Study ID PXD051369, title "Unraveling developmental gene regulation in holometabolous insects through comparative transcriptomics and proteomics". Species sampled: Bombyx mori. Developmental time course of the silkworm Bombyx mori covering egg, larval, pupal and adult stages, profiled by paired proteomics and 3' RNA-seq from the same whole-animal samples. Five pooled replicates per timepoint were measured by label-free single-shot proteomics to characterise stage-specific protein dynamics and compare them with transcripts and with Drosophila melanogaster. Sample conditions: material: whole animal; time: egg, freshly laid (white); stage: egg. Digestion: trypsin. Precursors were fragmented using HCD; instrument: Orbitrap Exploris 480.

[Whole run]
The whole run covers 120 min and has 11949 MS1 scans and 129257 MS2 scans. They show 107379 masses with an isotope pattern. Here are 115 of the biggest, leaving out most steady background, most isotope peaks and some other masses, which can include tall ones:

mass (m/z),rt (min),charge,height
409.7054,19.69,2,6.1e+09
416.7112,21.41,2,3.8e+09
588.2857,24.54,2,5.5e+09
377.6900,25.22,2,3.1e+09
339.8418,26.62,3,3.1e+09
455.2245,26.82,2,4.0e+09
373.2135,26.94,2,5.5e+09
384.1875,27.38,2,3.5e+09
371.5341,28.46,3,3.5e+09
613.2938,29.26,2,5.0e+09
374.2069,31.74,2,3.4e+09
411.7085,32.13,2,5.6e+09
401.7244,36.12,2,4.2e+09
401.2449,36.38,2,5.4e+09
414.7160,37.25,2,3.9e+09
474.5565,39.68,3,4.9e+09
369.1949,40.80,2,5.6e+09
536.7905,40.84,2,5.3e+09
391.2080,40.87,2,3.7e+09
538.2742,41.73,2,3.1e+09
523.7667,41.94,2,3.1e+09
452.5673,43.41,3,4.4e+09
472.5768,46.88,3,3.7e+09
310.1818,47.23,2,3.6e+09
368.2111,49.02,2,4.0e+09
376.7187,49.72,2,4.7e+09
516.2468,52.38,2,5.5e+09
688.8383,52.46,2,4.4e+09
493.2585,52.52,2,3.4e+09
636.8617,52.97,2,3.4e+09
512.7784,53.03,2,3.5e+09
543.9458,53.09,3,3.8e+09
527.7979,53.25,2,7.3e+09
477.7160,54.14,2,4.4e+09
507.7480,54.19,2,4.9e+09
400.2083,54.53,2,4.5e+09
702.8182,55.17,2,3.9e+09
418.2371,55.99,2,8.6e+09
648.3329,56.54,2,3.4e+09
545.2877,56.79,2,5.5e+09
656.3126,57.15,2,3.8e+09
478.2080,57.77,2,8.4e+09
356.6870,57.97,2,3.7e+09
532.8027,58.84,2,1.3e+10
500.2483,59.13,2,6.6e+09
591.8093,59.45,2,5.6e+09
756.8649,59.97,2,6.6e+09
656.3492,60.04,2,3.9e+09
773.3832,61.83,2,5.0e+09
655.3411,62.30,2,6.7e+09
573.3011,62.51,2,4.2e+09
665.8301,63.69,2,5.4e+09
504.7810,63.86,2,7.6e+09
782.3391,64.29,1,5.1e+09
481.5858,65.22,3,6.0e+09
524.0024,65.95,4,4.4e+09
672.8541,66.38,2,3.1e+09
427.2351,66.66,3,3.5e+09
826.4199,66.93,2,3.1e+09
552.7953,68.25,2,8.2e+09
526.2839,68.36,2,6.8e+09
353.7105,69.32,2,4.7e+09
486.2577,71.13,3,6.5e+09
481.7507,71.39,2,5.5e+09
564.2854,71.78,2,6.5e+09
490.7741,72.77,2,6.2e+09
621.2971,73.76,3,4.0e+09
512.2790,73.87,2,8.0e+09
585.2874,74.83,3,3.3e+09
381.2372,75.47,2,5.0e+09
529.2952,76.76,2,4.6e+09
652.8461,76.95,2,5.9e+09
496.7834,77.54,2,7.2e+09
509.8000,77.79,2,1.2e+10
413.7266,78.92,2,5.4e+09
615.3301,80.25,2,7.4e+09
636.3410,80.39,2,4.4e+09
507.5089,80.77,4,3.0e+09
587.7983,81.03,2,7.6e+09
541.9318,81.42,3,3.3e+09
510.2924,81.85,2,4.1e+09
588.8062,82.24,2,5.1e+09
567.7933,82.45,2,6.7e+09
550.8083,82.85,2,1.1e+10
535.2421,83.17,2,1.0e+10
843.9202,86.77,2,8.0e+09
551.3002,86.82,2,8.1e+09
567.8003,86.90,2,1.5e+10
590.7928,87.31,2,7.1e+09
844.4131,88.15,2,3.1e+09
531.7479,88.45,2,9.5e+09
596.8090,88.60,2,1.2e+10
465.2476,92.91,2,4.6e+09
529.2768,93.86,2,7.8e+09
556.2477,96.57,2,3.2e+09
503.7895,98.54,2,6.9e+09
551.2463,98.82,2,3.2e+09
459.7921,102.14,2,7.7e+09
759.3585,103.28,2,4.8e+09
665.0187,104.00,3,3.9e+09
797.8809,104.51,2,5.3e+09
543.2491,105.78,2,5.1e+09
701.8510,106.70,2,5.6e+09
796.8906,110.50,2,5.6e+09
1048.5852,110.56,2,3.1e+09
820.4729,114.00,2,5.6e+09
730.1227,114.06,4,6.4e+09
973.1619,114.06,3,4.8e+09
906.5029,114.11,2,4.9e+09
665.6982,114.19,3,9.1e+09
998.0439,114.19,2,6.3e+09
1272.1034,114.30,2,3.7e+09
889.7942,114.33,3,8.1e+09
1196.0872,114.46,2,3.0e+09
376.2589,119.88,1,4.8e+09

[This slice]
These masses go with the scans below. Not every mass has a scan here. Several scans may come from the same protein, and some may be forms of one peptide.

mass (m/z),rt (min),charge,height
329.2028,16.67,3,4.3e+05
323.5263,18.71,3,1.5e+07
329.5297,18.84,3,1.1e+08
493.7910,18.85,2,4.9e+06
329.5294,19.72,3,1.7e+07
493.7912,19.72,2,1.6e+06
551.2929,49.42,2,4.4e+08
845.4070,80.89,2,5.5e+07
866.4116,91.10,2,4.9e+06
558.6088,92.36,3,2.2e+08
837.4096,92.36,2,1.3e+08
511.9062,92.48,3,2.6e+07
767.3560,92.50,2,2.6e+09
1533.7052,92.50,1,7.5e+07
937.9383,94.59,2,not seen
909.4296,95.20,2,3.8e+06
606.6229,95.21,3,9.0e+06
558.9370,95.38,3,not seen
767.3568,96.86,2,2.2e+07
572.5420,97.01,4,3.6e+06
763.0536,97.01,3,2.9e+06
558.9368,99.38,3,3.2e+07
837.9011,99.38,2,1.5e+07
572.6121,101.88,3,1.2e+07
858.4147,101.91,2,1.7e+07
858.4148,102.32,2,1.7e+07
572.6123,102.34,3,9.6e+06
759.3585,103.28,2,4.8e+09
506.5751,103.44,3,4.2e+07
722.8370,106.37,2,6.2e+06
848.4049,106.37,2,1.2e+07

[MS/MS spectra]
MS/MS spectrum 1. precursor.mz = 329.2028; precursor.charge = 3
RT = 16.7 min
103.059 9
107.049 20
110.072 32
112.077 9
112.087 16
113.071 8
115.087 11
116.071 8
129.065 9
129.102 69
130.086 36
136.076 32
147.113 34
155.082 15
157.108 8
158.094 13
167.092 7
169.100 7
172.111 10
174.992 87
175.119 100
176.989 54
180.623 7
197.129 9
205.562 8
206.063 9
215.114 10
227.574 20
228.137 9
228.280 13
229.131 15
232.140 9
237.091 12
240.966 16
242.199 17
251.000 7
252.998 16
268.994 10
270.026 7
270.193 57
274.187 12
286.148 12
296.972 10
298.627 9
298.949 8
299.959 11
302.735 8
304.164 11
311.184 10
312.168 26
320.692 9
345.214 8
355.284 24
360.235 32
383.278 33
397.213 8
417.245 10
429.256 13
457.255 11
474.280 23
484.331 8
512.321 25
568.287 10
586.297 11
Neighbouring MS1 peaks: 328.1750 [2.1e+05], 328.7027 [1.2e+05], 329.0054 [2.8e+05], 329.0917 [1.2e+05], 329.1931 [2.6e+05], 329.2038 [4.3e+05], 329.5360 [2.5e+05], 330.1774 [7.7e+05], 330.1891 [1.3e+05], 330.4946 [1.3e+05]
Peaks accounted for:
175.119  y1+
360.235  y3+
180.623  y3++
474.280  y4+
270.193  b2+
383.278  b3+
512.321  b4+
157.108  y1-H2O+
158.094  y1-NH3+
172.111  y3-NH3++
457.255  y4-NH3+
229.131  y4-NH3++
586.297  y5-NH3+
242.199  a2+
355.284  a3+
112.087  imm R-NH3
Best hit: RLIENGKR, high

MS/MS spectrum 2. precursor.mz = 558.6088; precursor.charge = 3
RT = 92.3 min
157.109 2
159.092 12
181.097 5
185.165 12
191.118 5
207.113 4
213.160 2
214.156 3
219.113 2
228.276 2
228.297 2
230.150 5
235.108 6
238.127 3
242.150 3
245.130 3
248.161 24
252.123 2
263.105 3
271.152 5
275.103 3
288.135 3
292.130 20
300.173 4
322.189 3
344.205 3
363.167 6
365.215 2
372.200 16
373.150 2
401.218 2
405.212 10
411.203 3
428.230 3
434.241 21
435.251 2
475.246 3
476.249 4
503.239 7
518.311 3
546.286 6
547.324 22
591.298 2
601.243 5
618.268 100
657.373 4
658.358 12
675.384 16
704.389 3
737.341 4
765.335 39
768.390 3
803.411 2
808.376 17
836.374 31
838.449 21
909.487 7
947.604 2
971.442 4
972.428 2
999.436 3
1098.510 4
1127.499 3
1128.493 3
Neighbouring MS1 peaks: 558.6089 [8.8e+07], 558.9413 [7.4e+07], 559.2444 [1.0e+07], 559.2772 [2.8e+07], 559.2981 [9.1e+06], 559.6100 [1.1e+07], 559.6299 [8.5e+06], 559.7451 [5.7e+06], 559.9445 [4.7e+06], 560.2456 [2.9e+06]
Peaks accounted for:
248.161  y2+
434.241  y3+
547.324  y4+
675.384  y5+
838.449  y6+
909.487  y7+
271.152  b2+
372.200  b3+
503.239  b4+
252.123  b4++
618.268  b5+
765.335  b6+
836.374  b7+
999.436  b8+
1127.499  b9+
230.150  y2-H2O+
657.373  y5-H2O+
658.358  y5-NH3+
601.243  b5-NH3+
344.205  a3+
475.246  a4+
737.341  a6+
808.376  a7+
971.442  a8+
191.118  internal FA-CO
207.113  internal AY-CO
214.156  internal QL-CO
219.113  internal FA
235.108  internal AY
242.150  internal QL
263.105  internal DF
288.135  internal WT
292.130  internal YQ
300.173  internal LW
363.167  internal AYQ
401.218  internal LWT
405.212  internal YQL
428.230  internal QLW
476.249  internal AYQL
591.298  internal YQLW
159.092  imm W
1128.493  b9+ isotope
Best hit: RNTMDFAYQLWTK, very high

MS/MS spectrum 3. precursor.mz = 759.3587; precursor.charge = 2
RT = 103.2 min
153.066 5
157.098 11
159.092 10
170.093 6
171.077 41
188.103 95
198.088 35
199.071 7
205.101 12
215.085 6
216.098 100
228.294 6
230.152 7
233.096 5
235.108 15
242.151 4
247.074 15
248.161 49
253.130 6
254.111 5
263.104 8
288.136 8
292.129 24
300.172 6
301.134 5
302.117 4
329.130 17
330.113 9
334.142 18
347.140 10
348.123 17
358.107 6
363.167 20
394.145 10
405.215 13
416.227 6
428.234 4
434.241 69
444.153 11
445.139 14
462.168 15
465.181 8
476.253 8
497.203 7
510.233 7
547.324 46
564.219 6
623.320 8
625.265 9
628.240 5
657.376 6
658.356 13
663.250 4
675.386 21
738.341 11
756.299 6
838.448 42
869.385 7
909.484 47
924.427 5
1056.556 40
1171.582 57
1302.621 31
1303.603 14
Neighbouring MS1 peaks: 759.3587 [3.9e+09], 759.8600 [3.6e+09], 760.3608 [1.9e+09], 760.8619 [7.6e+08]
Relative to scan 2, this peptide measures about 156.10 Da lighter. The peaks in common include scan 2's y2+, y3+, y4+, y5+, y6+ and y7+. Moved by the same mass: that scan's b3+ to 216.098 (b2+ here), b4+ to 347.140 (b3+ here), b5+ to 462.168 (b4+ here).
Peaks accounted for:
248.161  y2+
434.241  y3+
547.324  y4+
675.386  y5+
838.448  y6+
909.484  y7+
1056.556  y8+
1171.582  y9+
1302.621  y10+
216.098  b2+
347.140  b3+
462.168  b4+
230.152  y2-H2O+
416.227  y3-H2O+
657.376  y5-H2O+
658.356  y5-NH3+
198.088  b2-H2O+
199.071  b2-NH3+
329.130  b3-H2O+
330.113  b3-NH3+
444.153  b4-H2O+
445.139  b4-NH3+
663.250  b6-NH3+
188.103  a2+
205.101  internal TM-CO
215.085  internal TM-H2O
233.096  internal TM
235.108  internal AY
242.151  internal QL
247.074  internal MD
263.104  internal DF
288.136  internal WT
292.129  internal YQ
300.172  internal LW
334.142  internal DFA
348.123  internal TMD
363.167  internal AYQ
394.145  internal MDF
405.215  internal YQL
465.181  internal MDFA
476.253  internal AYQL
497.203  internal DFAY
510.233  internal FAYQ
159.092  imm W
Best hit: NTMDFAYQLWTK, very high

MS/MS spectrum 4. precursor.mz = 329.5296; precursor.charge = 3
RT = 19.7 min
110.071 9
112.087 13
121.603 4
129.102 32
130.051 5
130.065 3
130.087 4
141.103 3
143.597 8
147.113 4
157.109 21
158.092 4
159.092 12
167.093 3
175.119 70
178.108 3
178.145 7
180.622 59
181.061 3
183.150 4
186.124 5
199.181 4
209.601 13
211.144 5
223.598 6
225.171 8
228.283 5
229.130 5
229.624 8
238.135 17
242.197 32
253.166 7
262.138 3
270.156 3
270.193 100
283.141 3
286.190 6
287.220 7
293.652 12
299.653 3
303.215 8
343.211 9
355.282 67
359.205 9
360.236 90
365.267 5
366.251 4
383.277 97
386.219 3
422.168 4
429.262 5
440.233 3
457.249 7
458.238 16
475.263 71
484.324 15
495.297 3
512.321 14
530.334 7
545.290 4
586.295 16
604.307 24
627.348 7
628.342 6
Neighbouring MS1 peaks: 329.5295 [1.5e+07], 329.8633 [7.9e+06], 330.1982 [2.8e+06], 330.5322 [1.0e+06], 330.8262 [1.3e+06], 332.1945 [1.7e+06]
Compared with scan 1, the neutral mass is about 0.98 Da heavier. Shared peaks include that scan's b2+, b3+, b4+, y1+, y3+ and y3++. Shifted by that mass: scan 1's y4+ to 475.263.
Peaks accounted for:
175.119  y1+
303.215  y2+
360.236  y3+
180.622  y3++
475.263  y4+
238.135  y4++
604.307  y5+
270.193  b2+
383.277  b3+
512.321  b4+
627.348  b5+
157.109  y1-H2O+
158.092  y1-NH3+
286.190  y2-NH3+
143.597  y2-NH3++
343.211  y3-NH3+
457.249  y4-H2O+
458.238  y4-NH3+
229.624  y4-NH3++
586.295  y5-H2O+
293.652  y5-H2O++
253.166  b2-NH3+
365.267  b3-H2O+
366.251  b3-NH3+
495.297  b4-NH3+
242.197  a2+
355.282  a3+
484.324  a4+
186.124  internal GK
112.087  imm R-NH3
Best hit: RLIEN(+0.98)GKR, very high

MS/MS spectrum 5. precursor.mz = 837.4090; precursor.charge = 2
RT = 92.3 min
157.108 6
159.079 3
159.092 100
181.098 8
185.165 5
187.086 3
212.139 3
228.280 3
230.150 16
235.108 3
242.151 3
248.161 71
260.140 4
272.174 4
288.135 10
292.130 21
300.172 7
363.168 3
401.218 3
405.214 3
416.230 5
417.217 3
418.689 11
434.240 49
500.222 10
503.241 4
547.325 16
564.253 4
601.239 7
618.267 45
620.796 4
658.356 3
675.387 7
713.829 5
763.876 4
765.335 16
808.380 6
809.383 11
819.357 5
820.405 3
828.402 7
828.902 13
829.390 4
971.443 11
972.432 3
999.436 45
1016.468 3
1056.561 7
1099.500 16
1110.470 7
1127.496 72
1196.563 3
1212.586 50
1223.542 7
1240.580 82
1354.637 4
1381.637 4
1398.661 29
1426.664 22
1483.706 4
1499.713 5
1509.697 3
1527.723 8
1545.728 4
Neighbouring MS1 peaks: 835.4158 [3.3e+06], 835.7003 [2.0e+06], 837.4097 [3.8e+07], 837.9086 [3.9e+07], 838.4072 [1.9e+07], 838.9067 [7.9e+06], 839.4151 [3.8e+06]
The same neutral mass as scan 2, in a different charge state and at about the same time. The peaks in common include scan 2's b5+, b6+, b8+, b9+, y2+, y3+, y4+ and y5+.
Peaks accounted for:
248.161  y2+
434.240  y3+
547.325  y4+
675.387  y5+
1056.561  y8+
503.241  b4+
618.267  b5+
765.335  b6+
418.689  b7++
999.436  b8+
500.222  b8++
1127.496  b9+
564.253  b9++
1240.580  b10+
620.796  b10++
1426.664  b11+
713.829  b11++
230.150  y2-H2O+
416.230  y3-H2O+
417.217  y3-NH3+
658.356  y5-NH3+
1499.713  y12-H2O+
601.239  b5-NH3+
1110.470  b9-NH3+
1223.542  b10-NH3+
1509.697  b12-H2O+
971.443  a8+
1099.500  a9+
1212.586  a10+
1398.661  a11+
828.402  prec-H2O++
828.902  prec-NH3++
235.108  internal AY
242.151  internal QL
260.140  internal WT-CO
272.174  internal LW-CO
288.135  internal WT
292.130  internal YQ
300.172  internal LW
363.168  internal AYQ
401.218  internal LWT
405.214  internal YQL
159.092  imm W
Best hit: RNTMDFAYQLWTK, very high

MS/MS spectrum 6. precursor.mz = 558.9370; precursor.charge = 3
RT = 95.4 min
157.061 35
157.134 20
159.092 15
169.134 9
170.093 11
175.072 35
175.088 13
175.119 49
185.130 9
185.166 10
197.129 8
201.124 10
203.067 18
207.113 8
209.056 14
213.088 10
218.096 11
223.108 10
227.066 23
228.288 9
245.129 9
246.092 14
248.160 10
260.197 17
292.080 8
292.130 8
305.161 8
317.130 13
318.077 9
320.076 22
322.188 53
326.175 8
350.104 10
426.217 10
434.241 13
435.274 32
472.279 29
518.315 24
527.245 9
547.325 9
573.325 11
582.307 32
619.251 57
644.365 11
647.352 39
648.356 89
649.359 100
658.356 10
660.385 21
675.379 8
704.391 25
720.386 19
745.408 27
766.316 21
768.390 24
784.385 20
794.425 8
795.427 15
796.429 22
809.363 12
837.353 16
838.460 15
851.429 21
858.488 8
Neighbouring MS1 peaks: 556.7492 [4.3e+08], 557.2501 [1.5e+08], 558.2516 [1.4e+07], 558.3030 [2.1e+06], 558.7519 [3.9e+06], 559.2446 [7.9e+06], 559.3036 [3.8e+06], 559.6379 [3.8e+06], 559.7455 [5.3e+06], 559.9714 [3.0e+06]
Peaks accounted for:
248.160  y2+
434.241  y3+
547.325  y4+
675.379  y5+
838.460  y6+
619.251  b5+
766.316  b6+
837.353  b7+
658.356  y5-NH3+
809.363  a7+
159.092  imm W
Best hit: RN(+0.98)TMDFAYQLWTK, low

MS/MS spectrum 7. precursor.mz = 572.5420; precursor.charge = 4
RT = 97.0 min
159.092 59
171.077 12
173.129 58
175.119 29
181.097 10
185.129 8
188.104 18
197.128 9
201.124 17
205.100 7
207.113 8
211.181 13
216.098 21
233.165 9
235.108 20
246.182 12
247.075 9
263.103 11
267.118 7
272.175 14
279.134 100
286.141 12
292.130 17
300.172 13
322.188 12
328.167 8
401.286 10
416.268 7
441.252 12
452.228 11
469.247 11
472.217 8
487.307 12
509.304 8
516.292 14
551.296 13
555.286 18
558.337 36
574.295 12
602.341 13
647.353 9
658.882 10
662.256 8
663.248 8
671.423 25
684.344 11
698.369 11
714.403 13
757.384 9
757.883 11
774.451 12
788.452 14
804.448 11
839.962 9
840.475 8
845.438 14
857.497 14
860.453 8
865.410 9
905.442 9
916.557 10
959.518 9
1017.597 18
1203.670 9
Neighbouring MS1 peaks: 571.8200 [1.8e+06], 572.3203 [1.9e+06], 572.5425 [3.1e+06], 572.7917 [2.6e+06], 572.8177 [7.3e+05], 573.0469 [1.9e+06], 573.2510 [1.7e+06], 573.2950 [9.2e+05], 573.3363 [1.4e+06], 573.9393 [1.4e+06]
Compared with scan 3, the neutral mass is about 769.44 Da heavier. Recurring here: that scan's b2+. Shifted by that mass: scan 3's y2+ to 1017.597 (y9+ here), y3+ to 1203.670 (y10+ here).
Peaks accounted for:
246.182  y2+
788.452  y7+
916.557  y8+
1017.597  y9+
509.304  y9++
1203.670  y10+
602.341  y10++
658.882  y11++
804.448  y13++
839.962  y14++
216.098  b2+
714.403  y12-NH3++
662.256  b6-H2O+
663.248  b6-NH3+
188.104  a2+
159.092  imm W
Best hit: NTMDFAYQLWTKDGKEIVK, very high

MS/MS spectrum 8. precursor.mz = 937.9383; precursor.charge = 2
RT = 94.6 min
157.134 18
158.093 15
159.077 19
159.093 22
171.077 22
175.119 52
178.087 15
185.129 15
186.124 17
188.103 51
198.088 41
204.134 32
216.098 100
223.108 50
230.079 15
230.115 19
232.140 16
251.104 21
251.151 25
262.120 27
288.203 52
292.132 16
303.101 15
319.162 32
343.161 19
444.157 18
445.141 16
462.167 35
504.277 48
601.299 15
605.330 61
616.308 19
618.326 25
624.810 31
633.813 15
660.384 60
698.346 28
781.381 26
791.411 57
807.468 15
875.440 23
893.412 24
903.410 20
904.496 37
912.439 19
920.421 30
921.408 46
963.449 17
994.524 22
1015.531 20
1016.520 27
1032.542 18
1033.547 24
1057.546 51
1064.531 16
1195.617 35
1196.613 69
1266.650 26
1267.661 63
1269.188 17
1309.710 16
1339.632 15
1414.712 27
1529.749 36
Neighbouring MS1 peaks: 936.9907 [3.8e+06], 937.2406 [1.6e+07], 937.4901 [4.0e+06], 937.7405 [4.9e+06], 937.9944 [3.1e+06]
Relative to scan 3, the neutral mass is about 357.16 Da heavier. Shared peaks include scan 3's b2+ and b4+. Moved by the same mass: that scan's y2+ to 605.330 (y5+ here), y3+ to 791.411 (y6+ here), y4+ to 904.496 (y7+ here), y5+ to 1032.542 (y8+ here), y6+ to 1195.617 (y9+ here).
Peaks accounted for:
204.134  y2+
319.162  y3+
504.277  y4+
605.330  y5+
791.411  y6+
904.496  y7+
1032.542  y8+
1195.617  y9+
1266.650  y10+
216.098  b2+
462.167  b4+
186.124  y2-H2O+
1015.531  y8-NH3+
698.346  y11-H2O++
198.088  b2-H2O+
444.157  b4-H2O+
445.141  b4-NH3+
188.103  a2+
159.093  imm W
Best hit: NTMDFAYQLWTK(+57.02)DGK, moderate

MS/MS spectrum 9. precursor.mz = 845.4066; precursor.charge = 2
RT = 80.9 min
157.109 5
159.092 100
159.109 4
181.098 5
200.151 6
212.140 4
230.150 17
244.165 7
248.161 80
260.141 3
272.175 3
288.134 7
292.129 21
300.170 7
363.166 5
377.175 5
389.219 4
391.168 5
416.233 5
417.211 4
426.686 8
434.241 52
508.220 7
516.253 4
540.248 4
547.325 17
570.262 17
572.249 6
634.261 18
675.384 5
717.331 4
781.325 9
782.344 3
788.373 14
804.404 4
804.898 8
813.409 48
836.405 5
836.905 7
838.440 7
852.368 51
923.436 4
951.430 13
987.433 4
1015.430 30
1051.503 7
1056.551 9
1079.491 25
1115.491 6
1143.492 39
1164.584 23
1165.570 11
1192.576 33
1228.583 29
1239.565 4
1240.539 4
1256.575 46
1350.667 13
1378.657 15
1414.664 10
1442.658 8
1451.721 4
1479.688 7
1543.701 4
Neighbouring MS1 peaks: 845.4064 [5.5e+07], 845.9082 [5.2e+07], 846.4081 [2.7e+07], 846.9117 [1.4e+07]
Against scan 2, this peptide measures about 15.99 Da heavier. The peaks in common include that scan's y2+, y3+, y4+, y5+ and y6+. Shifted by that mass: that scan's b5+ to 634.261, b6+ to 781.325, b7+ to 852.368, b8+ to 1015.430, b9+ to 1143.492.
Peaks accounted for:
248.161  y2+
434.241  y3+
547.325  y4+
675.384  y5+
838.440  y6+
1056.551  y8+
634.261  b5+
781.325  b6+
391.168  b6++
852.368  b7+
426.686  b7++
1015.430  b8+
508.220  b8++
1143.492  b9+
572.249  b9++
1256.575  b10+
1442.658  b11+
1543.701  b12+
230.150  y2-H2O+
416.233  y3-H2O+
417.211  y3-NH3+
570.262  b5-CH4SO+
717.331  b6-CH4SO+
788.373  b7-CH4SO+
951.430  b8-CH4SO+
1079.491  b9-CH4SO+
1192.576  b10-CH4SO+
1378.657  b11-CH4SO+
987.433  a8+
1115.491  a9+
1228.583  a10+
1414.664  a11+
813.409  prec-CH4SO++
836.405  prec-H2O++
260.141  internal WT-CO
272.175  internal LW-CO
288.134  internal WT
292.129  internal YQ
300.170  internal LW
363.166  internal AYQ
159.092  imm W
836.905  prec-H2O++ isotope
Best hit: RNTM(+15.99)DFAYQLWTK, very high

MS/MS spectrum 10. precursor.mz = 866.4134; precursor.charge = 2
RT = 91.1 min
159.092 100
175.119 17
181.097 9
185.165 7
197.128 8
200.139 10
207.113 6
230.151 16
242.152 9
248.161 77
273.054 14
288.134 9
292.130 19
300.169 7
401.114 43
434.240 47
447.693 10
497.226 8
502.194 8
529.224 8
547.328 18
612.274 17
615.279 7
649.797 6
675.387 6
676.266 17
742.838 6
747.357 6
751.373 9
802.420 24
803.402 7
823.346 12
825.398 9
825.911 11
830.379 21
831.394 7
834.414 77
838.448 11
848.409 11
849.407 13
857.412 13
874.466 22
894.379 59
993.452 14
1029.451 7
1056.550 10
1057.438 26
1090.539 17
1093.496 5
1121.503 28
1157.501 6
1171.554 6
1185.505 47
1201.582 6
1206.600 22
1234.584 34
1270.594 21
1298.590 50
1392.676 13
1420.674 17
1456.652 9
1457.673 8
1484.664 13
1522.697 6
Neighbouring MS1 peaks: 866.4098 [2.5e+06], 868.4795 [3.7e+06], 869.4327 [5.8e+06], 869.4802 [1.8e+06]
Compared with scan 9, this peptide measures about 42.01 Da heavier. The peaks in common include that scan's y2+, y3+, y4+, y5+, y6+ and y8+. Moved by the same mass, divided by the ion's charge: that scan's b5+ to 676.266, b6+ to 823.346, b7+ to 894.379, b7++ to 447.693, b8+ to 1057.438.
Peaks accounted for:
248.161  y2+
434.240  y3+
547.328  y4+
675.387  y5+
838.448  y6+
1056.550  y8+
676.266  b5+
823.346  b6+
894.379  b7+
447.693  b7++
1057.438  b8+
529.224  b8++
1185.505  b9+
1298.590  b10+
649.797  b10++
1484.664  b11+
742.838  b11++
230.151  y2-H2O+
612.274  b5-CH4SO+
830.379  b7-CH4SO+
1121.503  b9-CH4SO+
1234.584  b10-CH4SO+
1420.674  b11-CH4SO+
1029.451  a8+
1157.501  a9+
1270.594  a10+
834.414  prec-CH4SO++
857.412  prec-H2O++
242.152  internal QL
288.134  internal WT
292.130  internal YQ
300.169  internal LW
159.092  imm W
Best hit: (+42.01)-RNTM(+15.99)DFAYQLWTK, low

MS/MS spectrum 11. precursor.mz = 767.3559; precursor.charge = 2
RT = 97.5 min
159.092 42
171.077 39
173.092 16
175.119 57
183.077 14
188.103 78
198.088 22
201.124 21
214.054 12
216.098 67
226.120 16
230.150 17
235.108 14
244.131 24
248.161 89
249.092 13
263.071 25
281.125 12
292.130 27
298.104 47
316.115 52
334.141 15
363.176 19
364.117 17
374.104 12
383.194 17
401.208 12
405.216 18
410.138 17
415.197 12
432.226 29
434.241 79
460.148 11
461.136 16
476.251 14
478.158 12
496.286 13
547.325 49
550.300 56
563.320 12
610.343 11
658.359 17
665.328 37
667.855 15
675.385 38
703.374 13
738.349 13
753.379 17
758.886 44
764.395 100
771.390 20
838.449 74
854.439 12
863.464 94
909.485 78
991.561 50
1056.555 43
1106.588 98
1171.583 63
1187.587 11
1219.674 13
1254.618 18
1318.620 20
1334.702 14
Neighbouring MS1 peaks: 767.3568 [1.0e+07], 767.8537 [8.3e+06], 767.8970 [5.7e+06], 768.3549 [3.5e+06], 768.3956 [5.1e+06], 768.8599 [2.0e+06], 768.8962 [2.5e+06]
Compared with scan 3, the neutral mass is about 15.99 Da heavier. Shared peaks include that scan's y2+, y3+, y4+, y5+, y6+, y7+, y8+ and y9+. Moved by the same mass: scan 3's b4+ to 478.158, y10+ to 1318.620.
Peaks accounted for:
248.161  y2+
434.241  y3+
547.325  y4+
675.385  y5+
838.449  y6+
909.485  y7+
1056.555  y8+
1171.583  y9+
1318.620  y10+
216.098  b2+
478.158  b4+
230.150  y2-H2O+
658.359  y5-NH3+
1254.618  y10-CH4SO+
198.088  b2-H2O+
460.148  b4-H2O+
461.136  b4-NH3+
188.103  a2+
334.141  internal DFA
364.117  internal TM(+15.99)D
405.216  internal YQL
410.138  internal M(+15.99)DF
476.251  internal AYQL
159.092  imm W
Best hit: NTM(+15.99)DFAYQLWTK, very high
Probably mixed in: EADIDKVVDFIDR, charge 2, m/z 767.89; its peaks: y1+ 175.119, b3+ 316.115, y4+ 550.300, y5+ 665.328, y6+ 764.395, b7+ 771.390, y7+ 863.464, y8+ 991.561, y9+ 1106.588, y10+ 1219.674, y11+ 1334.702

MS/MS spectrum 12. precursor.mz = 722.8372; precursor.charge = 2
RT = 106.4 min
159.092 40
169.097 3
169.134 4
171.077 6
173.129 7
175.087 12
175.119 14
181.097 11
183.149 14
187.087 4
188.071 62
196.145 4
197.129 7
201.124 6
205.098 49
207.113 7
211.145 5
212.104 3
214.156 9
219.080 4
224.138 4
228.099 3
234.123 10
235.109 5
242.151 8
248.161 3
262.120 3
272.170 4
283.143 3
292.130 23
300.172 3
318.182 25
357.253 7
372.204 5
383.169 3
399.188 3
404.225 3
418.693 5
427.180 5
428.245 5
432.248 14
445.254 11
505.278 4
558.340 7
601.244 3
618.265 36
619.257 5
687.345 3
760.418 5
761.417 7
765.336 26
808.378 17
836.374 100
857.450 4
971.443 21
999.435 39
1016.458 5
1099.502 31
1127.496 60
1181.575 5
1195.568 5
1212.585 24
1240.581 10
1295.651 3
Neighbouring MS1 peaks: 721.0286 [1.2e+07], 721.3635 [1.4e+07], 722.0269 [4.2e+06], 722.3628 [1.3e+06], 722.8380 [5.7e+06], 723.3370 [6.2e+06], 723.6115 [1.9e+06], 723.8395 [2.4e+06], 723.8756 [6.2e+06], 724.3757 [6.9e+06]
Against scan 5, the neutral mass is about 229.14 Da lighter. Recurring here: that scan's b5+, b6+, b7++, b8+, b9+ and b10+. Moved by the same mass: that scan's y3+ to 205.098 (y1+ here), y4+ to 318.182 (y2+ here).
Peaks accounted for:
205.098  y1+
318.182  y2+
618.265  b5+
765.336  b6+
383.169  b6++
836.374  b7+
418.693  b7++
999.435  b8+
1127.496  b9+
1240.581  b10+
187.087  y1-H2O+
300.172  y2-H2O+
601.244  b5-NH3+
808.378  a7+
971.443  a8+
1099.502  a9+
1212.585  a10+
207.113  internal AY-CO
214.156  internal QL-CO
235.109  internal AY
242.151  internal QL
292.130  internal YQ
159.092  imm W
Best hit: RNTMDFAYQLW, very high

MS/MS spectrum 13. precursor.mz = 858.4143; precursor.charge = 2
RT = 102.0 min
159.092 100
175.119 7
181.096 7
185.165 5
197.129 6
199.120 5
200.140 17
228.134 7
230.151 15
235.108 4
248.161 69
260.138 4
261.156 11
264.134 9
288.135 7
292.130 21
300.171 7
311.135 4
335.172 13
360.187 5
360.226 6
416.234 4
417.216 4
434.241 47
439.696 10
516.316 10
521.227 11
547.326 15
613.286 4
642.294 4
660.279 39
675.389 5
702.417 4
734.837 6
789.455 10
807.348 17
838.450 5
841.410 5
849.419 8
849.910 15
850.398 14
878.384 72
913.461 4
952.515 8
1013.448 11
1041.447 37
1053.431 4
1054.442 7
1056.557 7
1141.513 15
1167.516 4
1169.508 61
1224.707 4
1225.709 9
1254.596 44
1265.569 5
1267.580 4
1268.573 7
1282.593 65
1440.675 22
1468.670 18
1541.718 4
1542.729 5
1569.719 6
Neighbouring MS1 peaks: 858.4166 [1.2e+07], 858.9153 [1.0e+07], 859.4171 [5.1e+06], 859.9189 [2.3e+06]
Peaks accounted for:
248.161  y2+
434.241  y3+
547.326  y4+
675.389  y5+
838.450  y6+
1056.557  y8+
199.120  b1+
660.279  b5+
807.348  b6+
878.384  b7+
439.696  b7++
1041.447  b8+
521.227  b8++
1169.508  b9+
1282.593  b10+
1468.670  b11+
734.837  b11++
1569.719  b12+
230.151  y2-H2O+
416.234  y3-H2O+
417.216  y3-NH3+
1265.569  b10-NH3+
1013.448  a8+
1141.513  a9+
1254.596  a10+
1440.675  a11+
1541.718  a12+
849.910  prec-NH3++
235.108  internal AY
260.138  internal WT-CO
264.134  internal YQ-CO
288.135  internal WT
292.130  internal YQ
300.171  internal LW
159.092  imm W
1542.729  a12+ isotope
Best hit: (+42.01)-RNTMDFAYQLWTK, low

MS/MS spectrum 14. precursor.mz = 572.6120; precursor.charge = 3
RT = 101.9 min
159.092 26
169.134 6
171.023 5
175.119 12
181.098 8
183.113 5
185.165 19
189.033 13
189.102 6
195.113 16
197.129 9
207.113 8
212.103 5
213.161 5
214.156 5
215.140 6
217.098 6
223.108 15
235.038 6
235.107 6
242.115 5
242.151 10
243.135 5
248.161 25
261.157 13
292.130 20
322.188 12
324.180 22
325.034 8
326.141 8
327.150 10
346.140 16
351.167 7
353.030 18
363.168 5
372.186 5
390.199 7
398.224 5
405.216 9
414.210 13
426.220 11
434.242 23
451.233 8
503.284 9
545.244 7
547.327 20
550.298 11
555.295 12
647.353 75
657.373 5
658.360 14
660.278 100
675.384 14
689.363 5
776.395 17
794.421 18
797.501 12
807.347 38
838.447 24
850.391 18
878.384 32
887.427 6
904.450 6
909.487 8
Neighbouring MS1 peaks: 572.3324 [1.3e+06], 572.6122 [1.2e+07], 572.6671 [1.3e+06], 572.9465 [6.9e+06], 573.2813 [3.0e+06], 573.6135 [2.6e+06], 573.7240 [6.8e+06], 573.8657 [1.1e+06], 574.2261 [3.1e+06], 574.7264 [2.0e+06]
Compared with scan 2, this peptide measures about 42.01 Da heavier. Shared peaks include that scan's y2+, y3+, y4+, y5+, y6+ and y7+. Shifted by that mass: that scan's b3+ to 414.210, b5+ to 660.278, b6+ to 807.347, b7+ to 878.384.
Peaks accounted for:
248.161  y2+
434.242  y3+
547.327  y4+
675.384  y5+
838.447  y6+
909.487  y7+
414.210  b3+
660.278  b5+
807.347  b6+
878.384  b7+
657.373  y5-H2O+
658.360  y5-NH3+
850.391  a7+
363.168  internal AYQ
405.216  internal YQL
159.092  imm W
Best hit: (+42.01)-RNTMDFAYQLWTK, high

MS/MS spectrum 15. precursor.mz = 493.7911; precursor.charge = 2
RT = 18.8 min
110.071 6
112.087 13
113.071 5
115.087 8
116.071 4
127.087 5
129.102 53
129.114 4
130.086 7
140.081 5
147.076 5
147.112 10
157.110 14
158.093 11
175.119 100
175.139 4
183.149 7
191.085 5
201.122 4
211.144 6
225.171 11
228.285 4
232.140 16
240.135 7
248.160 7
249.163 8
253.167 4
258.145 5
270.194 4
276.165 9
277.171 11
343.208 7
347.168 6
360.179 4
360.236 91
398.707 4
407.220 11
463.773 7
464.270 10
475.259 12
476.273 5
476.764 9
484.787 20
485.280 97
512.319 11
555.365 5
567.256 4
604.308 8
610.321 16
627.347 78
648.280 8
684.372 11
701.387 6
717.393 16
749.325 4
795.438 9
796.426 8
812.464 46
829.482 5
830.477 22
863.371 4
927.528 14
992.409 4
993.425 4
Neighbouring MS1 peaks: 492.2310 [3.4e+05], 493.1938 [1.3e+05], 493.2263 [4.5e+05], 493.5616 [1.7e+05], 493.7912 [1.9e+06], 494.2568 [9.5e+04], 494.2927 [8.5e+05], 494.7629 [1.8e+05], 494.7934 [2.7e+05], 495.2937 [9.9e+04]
Same neutral mass as scan 4, in a different charge state. Shared peaks include that scan's b2+, b4+, b5+, y1+, y3+, y4+ and y5+.
Peaks accounted for:
175.119  y1+
360.236  y3+
475.259  y4+
604.308  y5+
717.393  y6+
830.477  y7+
270.194  b2+
512.319  b4+
627.347  b5+
684.372  b6+
812.464  b7+
157.110  y1-H2O+
158.093  y1-NH3+
343.208  y3-NH3+
253.167  b2-NH3+
610.321  b5-NH3+
795.438  b7-NH3+
129.114  a1+
484.787  prec-H2O++
485.280  prec-NH3++
112.087  imm R-NH3
Best hit: RLIEN(+0.98)GKR, very high

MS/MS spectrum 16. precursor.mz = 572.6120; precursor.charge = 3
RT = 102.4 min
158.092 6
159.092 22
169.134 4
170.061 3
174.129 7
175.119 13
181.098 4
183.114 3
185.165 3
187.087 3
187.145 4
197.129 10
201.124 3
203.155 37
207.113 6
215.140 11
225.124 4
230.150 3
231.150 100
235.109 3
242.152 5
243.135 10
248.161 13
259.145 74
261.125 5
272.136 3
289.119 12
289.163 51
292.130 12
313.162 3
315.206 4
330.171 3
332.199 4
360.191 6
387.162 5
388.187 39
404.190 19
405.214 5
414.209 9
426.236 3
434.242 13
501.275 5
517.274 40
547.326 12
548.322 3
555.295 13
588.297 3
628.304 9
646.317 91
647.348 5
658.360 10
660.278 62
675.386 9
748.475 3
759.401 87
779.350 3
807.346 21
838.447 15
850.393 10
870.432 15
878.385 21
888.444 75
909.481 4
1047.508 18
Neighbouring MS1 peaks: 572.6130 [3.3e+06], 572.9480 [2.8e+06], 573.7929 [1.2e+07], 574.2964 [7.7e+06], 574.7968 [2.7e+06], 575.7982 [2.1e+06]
Same precursor as scan 14. Shared peaks include that scan's b6+, b7+, y2+, y3+, y4+, y5+, y6+ and y7+.
Peaks accounted for:
248.161  y2+
434.242  y3+
547.326  y4+
675.386  y5+
838.447  y6+
909.481  y7+
313.162  b2+
414.209  b3+
660.278  b5+
807.346  b6+
878.385  b7+
230.150  y2-H2O+
658.360  y5-NH3+
779.350  a6+
850.393  a7+
405.214  internal YQL
159.092  imm W
Best hit: (+42.01)-RNTMDFAYQLWTK, high

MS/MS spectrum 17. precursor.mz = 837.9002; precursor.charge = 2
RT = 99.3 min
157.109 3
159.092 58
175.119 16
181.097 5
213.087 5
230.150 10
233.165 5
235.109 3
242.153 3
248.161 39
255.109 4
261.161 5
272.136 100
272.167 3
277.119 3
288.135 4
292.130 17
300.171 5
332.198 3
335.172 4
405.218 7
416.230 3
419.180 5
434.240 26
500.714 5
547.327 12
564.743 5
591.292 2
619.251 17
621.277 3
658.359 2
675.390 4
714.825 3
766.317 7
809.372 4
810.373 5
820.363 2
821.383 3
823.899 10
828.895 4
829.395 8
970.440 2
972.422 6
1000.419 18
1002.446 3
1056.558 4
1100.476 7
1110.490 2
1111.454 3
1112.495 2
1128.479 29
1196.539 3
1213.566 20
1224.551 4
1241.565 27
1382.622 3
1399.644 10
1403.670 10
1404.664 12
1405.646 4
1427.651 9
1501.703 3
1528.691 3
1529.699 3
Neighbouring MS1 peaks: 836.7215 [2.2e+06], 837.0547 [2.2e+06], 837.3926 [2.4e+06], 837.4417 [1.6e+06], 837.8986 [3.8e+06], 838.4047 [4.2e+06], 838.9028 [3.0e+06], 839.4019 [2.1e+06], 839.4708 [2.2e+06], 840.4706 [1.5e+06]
Relative to scan 2, this peptide measures about 0.98 Da heavier. Recurring here: that scan's y2+, y3+, y4+ and y5+. Moved by the same mass: that scan's b2+ to 272.136, b5+ to 619.251, b6+ to 766.317, b8+ to 1000.419, b9+ to 1128.479.
Peaks accounted for:
248.161  y2+
434.240  y3+
547.327  y4+
675.390  y5+
1056.558  y8+
1403.670  y11+
272.136  b2+
619.251  b5+
766.317  b6+
419.180  b7++
1000.419  b8+
500.714  b8++
1128.479  b9+
564.743  b9++
1241.565  b10+
1427.651  b11+
1528.691  b12+
230.150  y2-H2O+
416.230  y3-H2O+
658.359  y5-NH3+
255.109  b2-NH3+
1111.454  b9-NH3+
972.422  a8+
1213.566  a10+
1399.644  a11+
828.895  prec-H2O++
829.395  prec-NH3++
235.109  internal AY
288.135  internal WT
292.130  internal YQ
300.171  internal LW
591.292  internal YQLW
159.092  imm W
1404.664  y11+ isotope
1529.699  b12+ isotope
Best hit: RN(+0.98)TMDFAYQLWTK, very high

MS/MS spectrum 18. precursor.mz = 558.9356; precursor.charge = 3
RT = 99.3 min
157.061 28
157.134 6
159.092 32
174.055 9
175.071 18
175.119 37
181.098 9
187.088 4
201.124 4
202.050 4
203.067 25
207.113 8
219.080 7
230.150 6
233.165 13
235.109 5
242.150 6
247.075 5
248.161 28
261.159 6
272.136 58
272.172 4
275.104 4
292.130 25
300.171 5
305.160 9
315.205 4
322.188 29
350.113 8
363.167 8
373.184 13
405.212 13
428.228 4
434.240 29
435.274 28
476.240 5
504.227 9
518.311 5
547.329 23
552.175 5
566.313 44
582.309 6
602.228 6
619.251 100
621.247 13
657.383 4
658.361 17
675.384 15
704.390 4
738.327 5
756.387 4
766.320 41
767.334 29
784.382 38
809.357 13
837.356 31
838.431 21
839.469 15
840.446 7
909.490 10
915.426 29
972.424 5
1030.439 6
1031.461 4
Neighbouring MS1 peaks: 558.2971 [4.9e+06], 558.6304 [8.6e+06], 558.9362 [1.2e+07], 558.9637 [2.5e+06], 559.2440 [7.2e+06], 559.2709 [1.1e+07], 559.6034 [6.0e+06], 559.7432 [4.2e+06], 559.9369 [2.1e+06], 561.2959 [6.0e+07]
Same neutral mass as scan 17, at another charge and at about the same time. Shared peaks include that scan's b2+, b5+, b6+, y2+, y3+, y4+ and y5+.
Peaks accounted for:
248.161  y2+
434.240  y3+
547.329  y4+
675.384  y5+
909.490  y7+
272.136  b2+
373.184  b3+
504.227  b4+
619.251  b5+
766.320  b6+
837.356  b7+
230.150  y2-H2O+
658.361  y5-NH3+
602.228  b5-NH3+
738.327  a6+
809.357  a7+
207.113  internal AY-CO
219.080  internal MD-CO
235.109  internal AY
242.150  internal QL
247.075  internal MD
292.130  internal YQ
300.171  internal LW
363.167  internal AYQ
405.212  internal YQL
428.228  internal QLW
159.092  imm W
Best hit: RN(+0.98)TMDFAYQLWTK, high

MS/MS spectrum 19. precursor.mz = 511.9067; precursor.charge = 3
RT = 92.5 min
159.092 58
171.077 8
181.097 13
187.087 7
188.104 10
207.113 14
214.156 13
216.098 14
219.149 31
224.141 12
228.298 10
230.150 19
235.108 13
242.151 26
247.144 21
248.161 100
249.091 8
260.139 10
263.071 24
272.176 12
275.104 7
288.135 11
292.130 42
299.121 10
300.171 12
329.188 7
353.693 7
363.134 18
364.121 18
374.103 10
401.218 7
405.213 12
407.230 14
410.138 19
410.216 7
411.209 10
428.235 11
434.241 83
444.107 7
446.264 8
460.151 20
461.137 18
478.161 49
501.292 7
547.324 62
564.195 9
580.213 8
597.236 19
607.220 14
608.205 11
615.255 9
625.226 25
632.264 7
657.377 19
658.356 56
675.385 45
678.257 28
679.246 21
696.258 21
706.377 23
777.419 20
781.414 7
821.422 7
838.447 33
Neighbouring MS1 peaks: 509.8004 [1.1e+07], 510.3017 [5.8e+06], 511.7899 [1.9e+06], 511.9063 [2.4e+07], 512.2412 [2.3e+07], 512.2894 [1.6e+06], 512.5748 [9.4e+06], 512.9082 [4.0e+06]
Same neutral mass as scan 11, at another charge, but 5 min earlier. Shared peaks include scan 11's b2+, b4+, y2+, y3+, y4+, y5+ and y6+.
Peaks accounted for:
248.161  y2+
434.241  y3+
547.324  y4+
675.385  y5+
838.447  y6+
216.098  b2+
363.134  b3+
478.161  b4+
625.226  b5+
230.150  y2-H2O+
657.377  y5-H2O+
658.356  y5-NH3+
329.188  y5-H2O++
821.422  y6-NH3+
411.209  y6-NH3++
460.151  b4-H2O+
461.137  b4-NH3+
607.220  b5-H2O+
608.205  b5-NH3+
632.264  b6-CH4SO+
678.257  b6-H2O+
679.246  b6-NH3+
188.104  a2+
597.236  a5+
207.113  internal AY-CO
214.156  internal QL-CO
235.108  internal AY
242.151  internal QL
249.091  internal TM(+15.99)
260.139  internal WT-CO
263.071  internal M(+15.99)D
272.176  internal LW-CO
288.135  internal WT
292.130  internal YQ
300.171  internal LW
364.121  internal TM(+15.99)D
401.218  internal LWT
405.213  internal YQL
410.138  internal M(+15.99)DF
159.092  imm W
Best hit: NTM(+15.99)DFAYQLWTK, very high

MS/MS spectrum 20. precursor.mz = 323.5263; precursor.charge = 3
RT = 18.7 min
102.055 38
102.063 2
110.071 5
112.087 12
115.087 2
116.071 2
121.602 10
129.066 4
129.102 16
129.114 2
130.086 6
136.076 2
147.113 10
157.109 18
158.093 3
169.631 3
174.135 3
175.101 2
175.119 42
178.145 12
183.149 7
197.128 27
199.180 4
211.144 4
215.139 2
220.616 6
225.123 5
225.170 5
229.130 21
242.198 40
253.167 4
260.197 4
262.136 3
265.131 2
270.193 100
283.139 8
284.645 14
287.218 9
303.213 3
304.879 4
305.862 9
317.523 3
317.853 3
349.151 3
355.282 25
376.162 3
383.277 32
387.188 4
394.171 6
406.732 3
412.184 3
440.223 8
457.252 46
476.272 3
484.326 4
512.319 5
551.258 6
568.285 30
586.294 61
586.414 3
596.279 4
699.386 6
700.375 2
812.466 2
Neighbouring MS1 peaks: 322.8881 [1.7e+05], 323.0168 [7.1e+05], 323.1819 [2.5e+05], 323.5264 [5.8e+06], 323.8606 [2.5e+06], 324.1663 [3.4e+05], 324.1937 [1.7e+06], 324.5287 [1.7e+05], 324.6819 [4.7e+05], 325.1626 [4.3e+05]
Compared with scan 1, the neutral mass is about 17.03 Da lighter. Recurring here: scan 1's b2+, b3+, b4+ and y1+. Moved by the same mass: scan 1's y4+ to 457.252.
Peaks accounted for:
175.119  y1+
303.213  y2+
457.252  y4+
229.130  y4++
586.294  y5+
699.386  y6+
812.466  y7+
406.732  y7++
270.193  b2+
383.277  b3+
512.319  b4+
157.109  y1-H2O+
158.093  y1-NH3+
440.223  y4-NH3+
220.616  y4-NH3++
568.285  y5-H2O+
284.645  y5-H2O++
253.167  b2-NH3+
129.114  a1+
242.198  a2+
355.282  a3+
484.326  a4+
317.523  prec-H2O+++
317.853  prec-NH3+++
283.139  internal N(-17.03)GK
412.184  internal EN(-17.03)GK
102.055  imm E
112.087  imm R-NH3
Best hit: RLIEN(-17.03)GKR, moderate

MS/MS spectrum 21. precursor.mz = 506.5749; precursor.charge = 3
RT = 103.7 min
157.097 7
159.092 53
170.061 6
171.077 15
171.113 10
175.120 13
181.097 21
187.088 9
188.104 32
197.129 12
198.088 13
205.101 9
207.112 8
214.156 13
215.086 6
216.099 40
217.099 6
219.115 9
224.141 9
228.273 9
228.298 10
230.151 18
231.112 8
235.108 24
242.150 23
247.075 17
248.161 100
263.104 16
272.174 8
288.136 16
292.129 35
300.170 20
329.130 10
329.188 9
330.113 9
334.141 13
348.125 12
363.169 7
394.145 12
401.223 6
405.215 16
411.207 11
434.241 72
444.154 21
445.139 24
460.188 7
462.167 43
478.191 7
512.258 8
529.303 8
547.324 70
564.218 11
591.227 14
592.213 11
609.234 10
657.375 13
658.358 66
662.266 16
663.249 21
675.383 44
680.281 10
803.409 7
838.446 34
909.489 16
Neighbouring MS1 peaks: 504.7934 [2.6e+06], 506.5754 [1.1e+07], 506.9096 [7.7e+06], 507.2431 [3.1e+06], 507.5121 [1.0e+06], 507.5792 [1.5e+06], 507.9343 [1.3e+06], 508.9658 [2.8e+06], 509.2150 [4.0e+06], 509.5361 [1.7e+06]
Same neutral mass as scan 3, at another charge. Shared peaks include that scan's b2+, b4+, y2+, y3+, y4+, y5+, y6+ and y7+.
Peaks accounted for:
248.161  y2+
434.241  y3+
547.324  y4+
675.383  y5+
838.446  y6+
909.489  y7+
216.099  b2+
462.167  b4+
609.234  b5+
230.151  y2-H2O+
657.375  y5-H2O+
658.358  y5-NH3+
329.188  y5-H2O++
198.088  b2-H2O+
329.130  b3-H2O+
330.113  b3-NH3+
444.154  b4-H2O+
445.139  b4-NH3+
591.227  b5-H2O+
592.213  b5-NH3+
662.266  b6-H2O+
663.249  b6-NH3+
188.104  a2+
207.112  internal AY-CO
214.156  internal QL-CO
219.115  internal FA
235.108  internal AY
242.150  internal QL
247.075  internal MD
263.104  internal DF
288.136  internal WT
292.129  internal YQ
300.170  internal LW
334.141  internal DFA
348.125  internal TMD
363.169  internal AYQ
394.145  internal MDF
405.215  internal YQL
159.092  imm W
Best hit: NTMDFAYQLWTK, very high

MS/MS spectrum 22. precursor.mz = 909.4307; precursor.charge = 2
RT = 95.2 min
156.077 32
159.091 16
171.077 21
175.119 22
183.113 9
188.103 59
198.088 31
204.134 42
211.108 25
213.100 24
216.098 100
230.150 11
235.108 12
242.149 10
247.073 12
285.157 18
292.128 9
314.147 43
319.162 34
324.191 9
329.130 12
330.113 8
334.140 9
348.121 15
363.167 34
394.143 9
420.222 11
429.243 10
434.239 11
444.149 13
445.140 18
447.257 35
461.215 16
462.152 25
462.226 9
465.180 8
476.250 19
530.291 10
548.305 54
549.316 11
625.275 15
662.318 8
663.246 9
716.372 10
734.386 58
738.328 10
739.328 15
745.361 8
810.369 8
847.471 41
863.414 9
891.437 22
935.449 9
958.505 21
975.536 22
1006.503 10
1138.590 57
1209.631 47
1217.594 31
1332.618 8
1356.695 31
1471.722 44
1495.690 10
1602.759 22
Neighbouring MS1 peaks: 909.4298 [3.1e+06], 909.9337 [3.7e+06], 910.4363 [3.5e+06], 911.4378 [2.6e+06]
Compared with scan 21, the neutral mass is about 300.14 Da heavier. Recurring here: scan 21's b2+. Moved by the same mass: scan 21's y2+ to 548.305 (y5+ here), y3+ to 734.386 (y6+ here), y4+ to 847.471 (y7+ here), y5+ to 975.536 (y8+ here), y6+ to 1138.590 (y9+ here).
Peaks accounted for:
204.134  y2+
319.162  y3+
447.257  y4+
548.305  y5+
734.386  y6+
847.471  y7+
975.536  y8+
1138.590  y9+
1209.631  y10+
1356.695  y11+
1471.722  y12+
1602.759  y13+
216.098  b2+
429.243  y4-H2O+
530.291  y5-H2O+
716.372  y6-H2O+
958.505  y8-NH3+
198.088  b2-H2O+
329.130  b3-H2O+
330.113  b3-NH3+
445.140  b4-NH3+
663.246  b6-NH3+
188.103  a2+
230.150  internal TK
235.108  internal AY
242.149  internal QL
247.073  internal MD
292.128  internal YQ
334.140  internal DFA
348.121  internal TMD
363.167  internal AYQ
394.143  internal MDF
465.180  internal MDFA
476.250  internal AYQL
159.091  imm W
Best hit: NTMDFAYQLWTKDGK, very high

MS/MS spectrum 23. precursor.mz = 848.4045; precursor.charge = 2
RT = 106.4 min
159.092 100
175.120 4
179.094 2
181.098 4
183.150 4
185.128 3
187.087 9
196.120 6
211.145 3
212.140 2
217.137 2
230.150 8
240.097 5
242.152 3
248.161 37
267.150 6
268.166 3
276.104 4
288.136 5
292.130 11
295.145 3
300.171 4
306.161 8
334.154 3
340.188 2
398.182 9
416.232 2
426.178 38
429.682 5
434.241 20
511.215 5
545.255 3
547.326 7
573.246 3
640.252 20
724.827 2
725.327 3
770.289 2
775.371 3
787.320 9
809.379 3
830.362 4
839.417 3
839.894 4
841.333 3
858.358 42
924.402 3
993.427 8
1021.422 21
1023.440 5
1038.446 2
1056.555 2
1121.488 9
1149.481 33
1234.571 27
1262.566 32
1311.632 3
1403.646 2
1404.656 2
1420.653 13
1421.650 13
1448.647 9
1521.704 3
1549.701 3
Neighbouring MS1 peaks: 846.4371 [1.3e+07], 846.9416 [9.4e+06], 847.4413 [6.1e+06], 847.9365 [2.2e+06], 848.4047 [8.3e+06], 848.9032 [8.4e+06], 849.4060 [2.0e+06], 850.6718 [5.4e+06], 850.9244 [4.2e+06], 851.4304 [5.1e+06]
Compared with scan 2, this peptide measures about 21.99 Da heavier. The peaks in common include that scan's y2+, y3+ and y4+. Shifted by that mass: that scan's b5+ to 640.252, b6+ to 787.320, b7+ to 858.358, b8+ to 1021.422, b9+ to 1149.481.
Peaks accounted for:
248.161  y2+
434.241  y3+
547.326  y4+
1056.555  y8+
640.252  b5+
787.320  b6+
858.358  b7+
429.682  b7++
1021.422  b8+
511.215  b8++
1149.481  b9+
1262.566  b10+
1448.647  b11+
724.827  b11++
1549.701  b12+
230.150  y2-H2O+
416.232  y3-H2O+
770.289  b6-NH3+
841.333  b7-NH3+
830.362  a7+
993.427  a8+
1121.488  a9+
1234.571  a10+
1420.653  a11+
1521.704  a12+
839.894  prec-NH3++
242.152  internal QL
288.136  internal WT
292.130  internal YQ
300.171  internal LW
159.092  imm W
725.327  b11++ isotope
1421.650  a11+ isotope
Best hit: RNTMDFAYQLWTK with a sodium ion in place of a proton (+21.982 Da); the site is not settled, high

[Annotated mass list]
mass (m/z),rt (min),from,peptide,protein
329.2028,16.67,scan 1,RLIENGKR,Low molecular mass lipoprotein PBMHP-6 (P09334)
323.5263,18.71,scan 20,RLIEN(-17.03)GKR (uncertain),"Low molecular mass lipoprotein PBMHP-6 (P09334), if the peptide is right"
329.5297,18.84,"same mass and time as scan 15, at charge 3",RLIEN(+0.98)GKR,Low molecular mass lipoprotein PBMHP-6 (P09334)
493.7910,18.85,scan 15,RLIEN(+0.98)GKR,Low molecular mass lipoprotein PBMHP-6 (P09334)
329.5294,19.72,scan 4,RLIEN(+0.98)GKR,Low molecular mass lipoprotein PBMHP-6 (P09334)
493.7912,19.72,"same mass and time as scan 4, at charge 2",RLIEN(+0.98)GKR,Low molecular mass lipoprotein PBMHP-6 (P09334)
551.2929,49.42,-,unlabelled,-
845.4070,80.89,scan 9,RNTM(+15.99)DFAYQLWTK,Low molecular mass lipoprotein PBMHP-6 (P09334)
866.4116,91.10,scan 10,(+42.01)-RNTM(+15.99)DFAYQLWTK (uncertain),"Low molecular mass lipoprotein PBMHP-6 (P09334), if the peptide is right"
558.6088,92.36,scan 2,RNTMDFAYQLWTK,Low molecular mass lipoprotein PBMHP-6 (P09334)
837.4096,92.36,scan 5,RNTMDFAYQLWTK,Low molecular mass lipoprotein PBMHP-6 (P09334)
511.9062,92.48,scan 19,NTM(+15.99)DFAYQLWTK,Low molecular mass lipoprotein PBMHP-6 (P09334)
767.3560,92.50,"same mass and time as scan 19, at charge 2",NTM(+15.99)DFAYQLWTK,Low molecular mass lipoprotein PBMHP-6 (P09334)
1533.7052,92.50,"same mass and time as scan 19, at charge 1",NTM(+15.99)DFAYQLWTK,Low molecular mass lipoprotein PBMHP-6 (P09334)
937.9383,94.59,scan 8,NTMDFAYQLWTK(+57.02)DGK (uncertain),"Low molecular mass lipoprotein PBMHP-6 (P09334), if the peptide is right"
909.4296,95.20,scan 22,NTMDFAYQLWTKDGK,Low molecular mass lipoprotein PBMHP-6 (P09334)
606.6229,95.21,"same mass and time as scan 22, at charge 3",NTMDFAYQLWTKDGK,Low molecular mass lipoprotein PBMHP-6 (P09334)
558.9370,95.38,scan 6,RN(+0.98)TMDFAYQLWTK (only a guess),"Low molecular mass lipoprotein PBMHP-6 (P09334), if the peptide is right"
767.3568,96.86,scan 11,NTM(+15.99)DFAYQLWTK,Low molecular mass lipoprotein PBMHP-6 (P09334)
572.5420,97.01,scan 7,NTMDFAYQLWTKDGKEIVK,Low molecular mass lipoprotein PBMHP-6 (P09334)
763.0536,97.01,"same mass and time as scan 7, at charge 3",NTMDFAYQLWTKDGKEIVK,Low molecular mass lipoprotein PBMHP-6 (P09334)
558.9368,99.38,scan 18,RN(+0.98)TMDFAYQLWTK,Low molecular mass lipoprotein PBMHP-6 (P09334)
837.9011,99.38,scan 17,RN(+0.98)TMDFAYQLWTK,Low molecular mass lipoprotein PBMHP-6 (P09334)
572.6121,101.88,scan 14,(+42.01)-RNTMDFAYQLWTK,Low molecular mass lipoprotein PBMHP-6 (P09334)
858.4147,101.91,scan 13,(+42.01)-RNTMDFAYQLWTK (only a guess),"Low molecular mass lipoprotein PBMHP-6 (P09334), if the peptide is right"
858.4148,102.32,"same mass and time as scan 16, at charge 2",(+42.01)-RNTMDFAYQLWTK,Low molecular mass lipoprotein PBMHP-6 (P09334)
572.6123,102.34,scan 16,(+42.01)-RNTMDFAYQLWTK,Low molecular mass lipoprotein PBMHP-6 (P09334)
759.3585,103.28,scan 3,NTMDFAYQLWTK,Low molecular mass lipoprotein PBMHP-6 (P09334)
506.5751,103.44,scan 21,NTMDFAYQLWTK,Low molecular mass lipoprotein PBMHP-6 (P09334)
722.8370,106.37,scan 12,RNTMDFAYQLW,Low molecular mass lipoprotein PBMHP-6 (P09334)
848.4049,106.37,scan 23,"RNTMDFAYQLWTK, carrying a sodium ion in place of a proton (+21.982 Da) at an undetermined site",Low molecular mass lipoprotein PBMHP-6 (P09334)

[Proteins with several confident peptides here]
- Scans 1, 2, 3, 4, 5, 7, 9, 11, 12, 14, 15, 16, 17, 18, 19, 21, 22 and 23: 6 peptides of Low molecular mass lipoprotein PBMHP-6 (P09334). These scans cover residues 67-93 of its 256 residues. Scans 6, 8, 10, 13 and 20 may belong here too.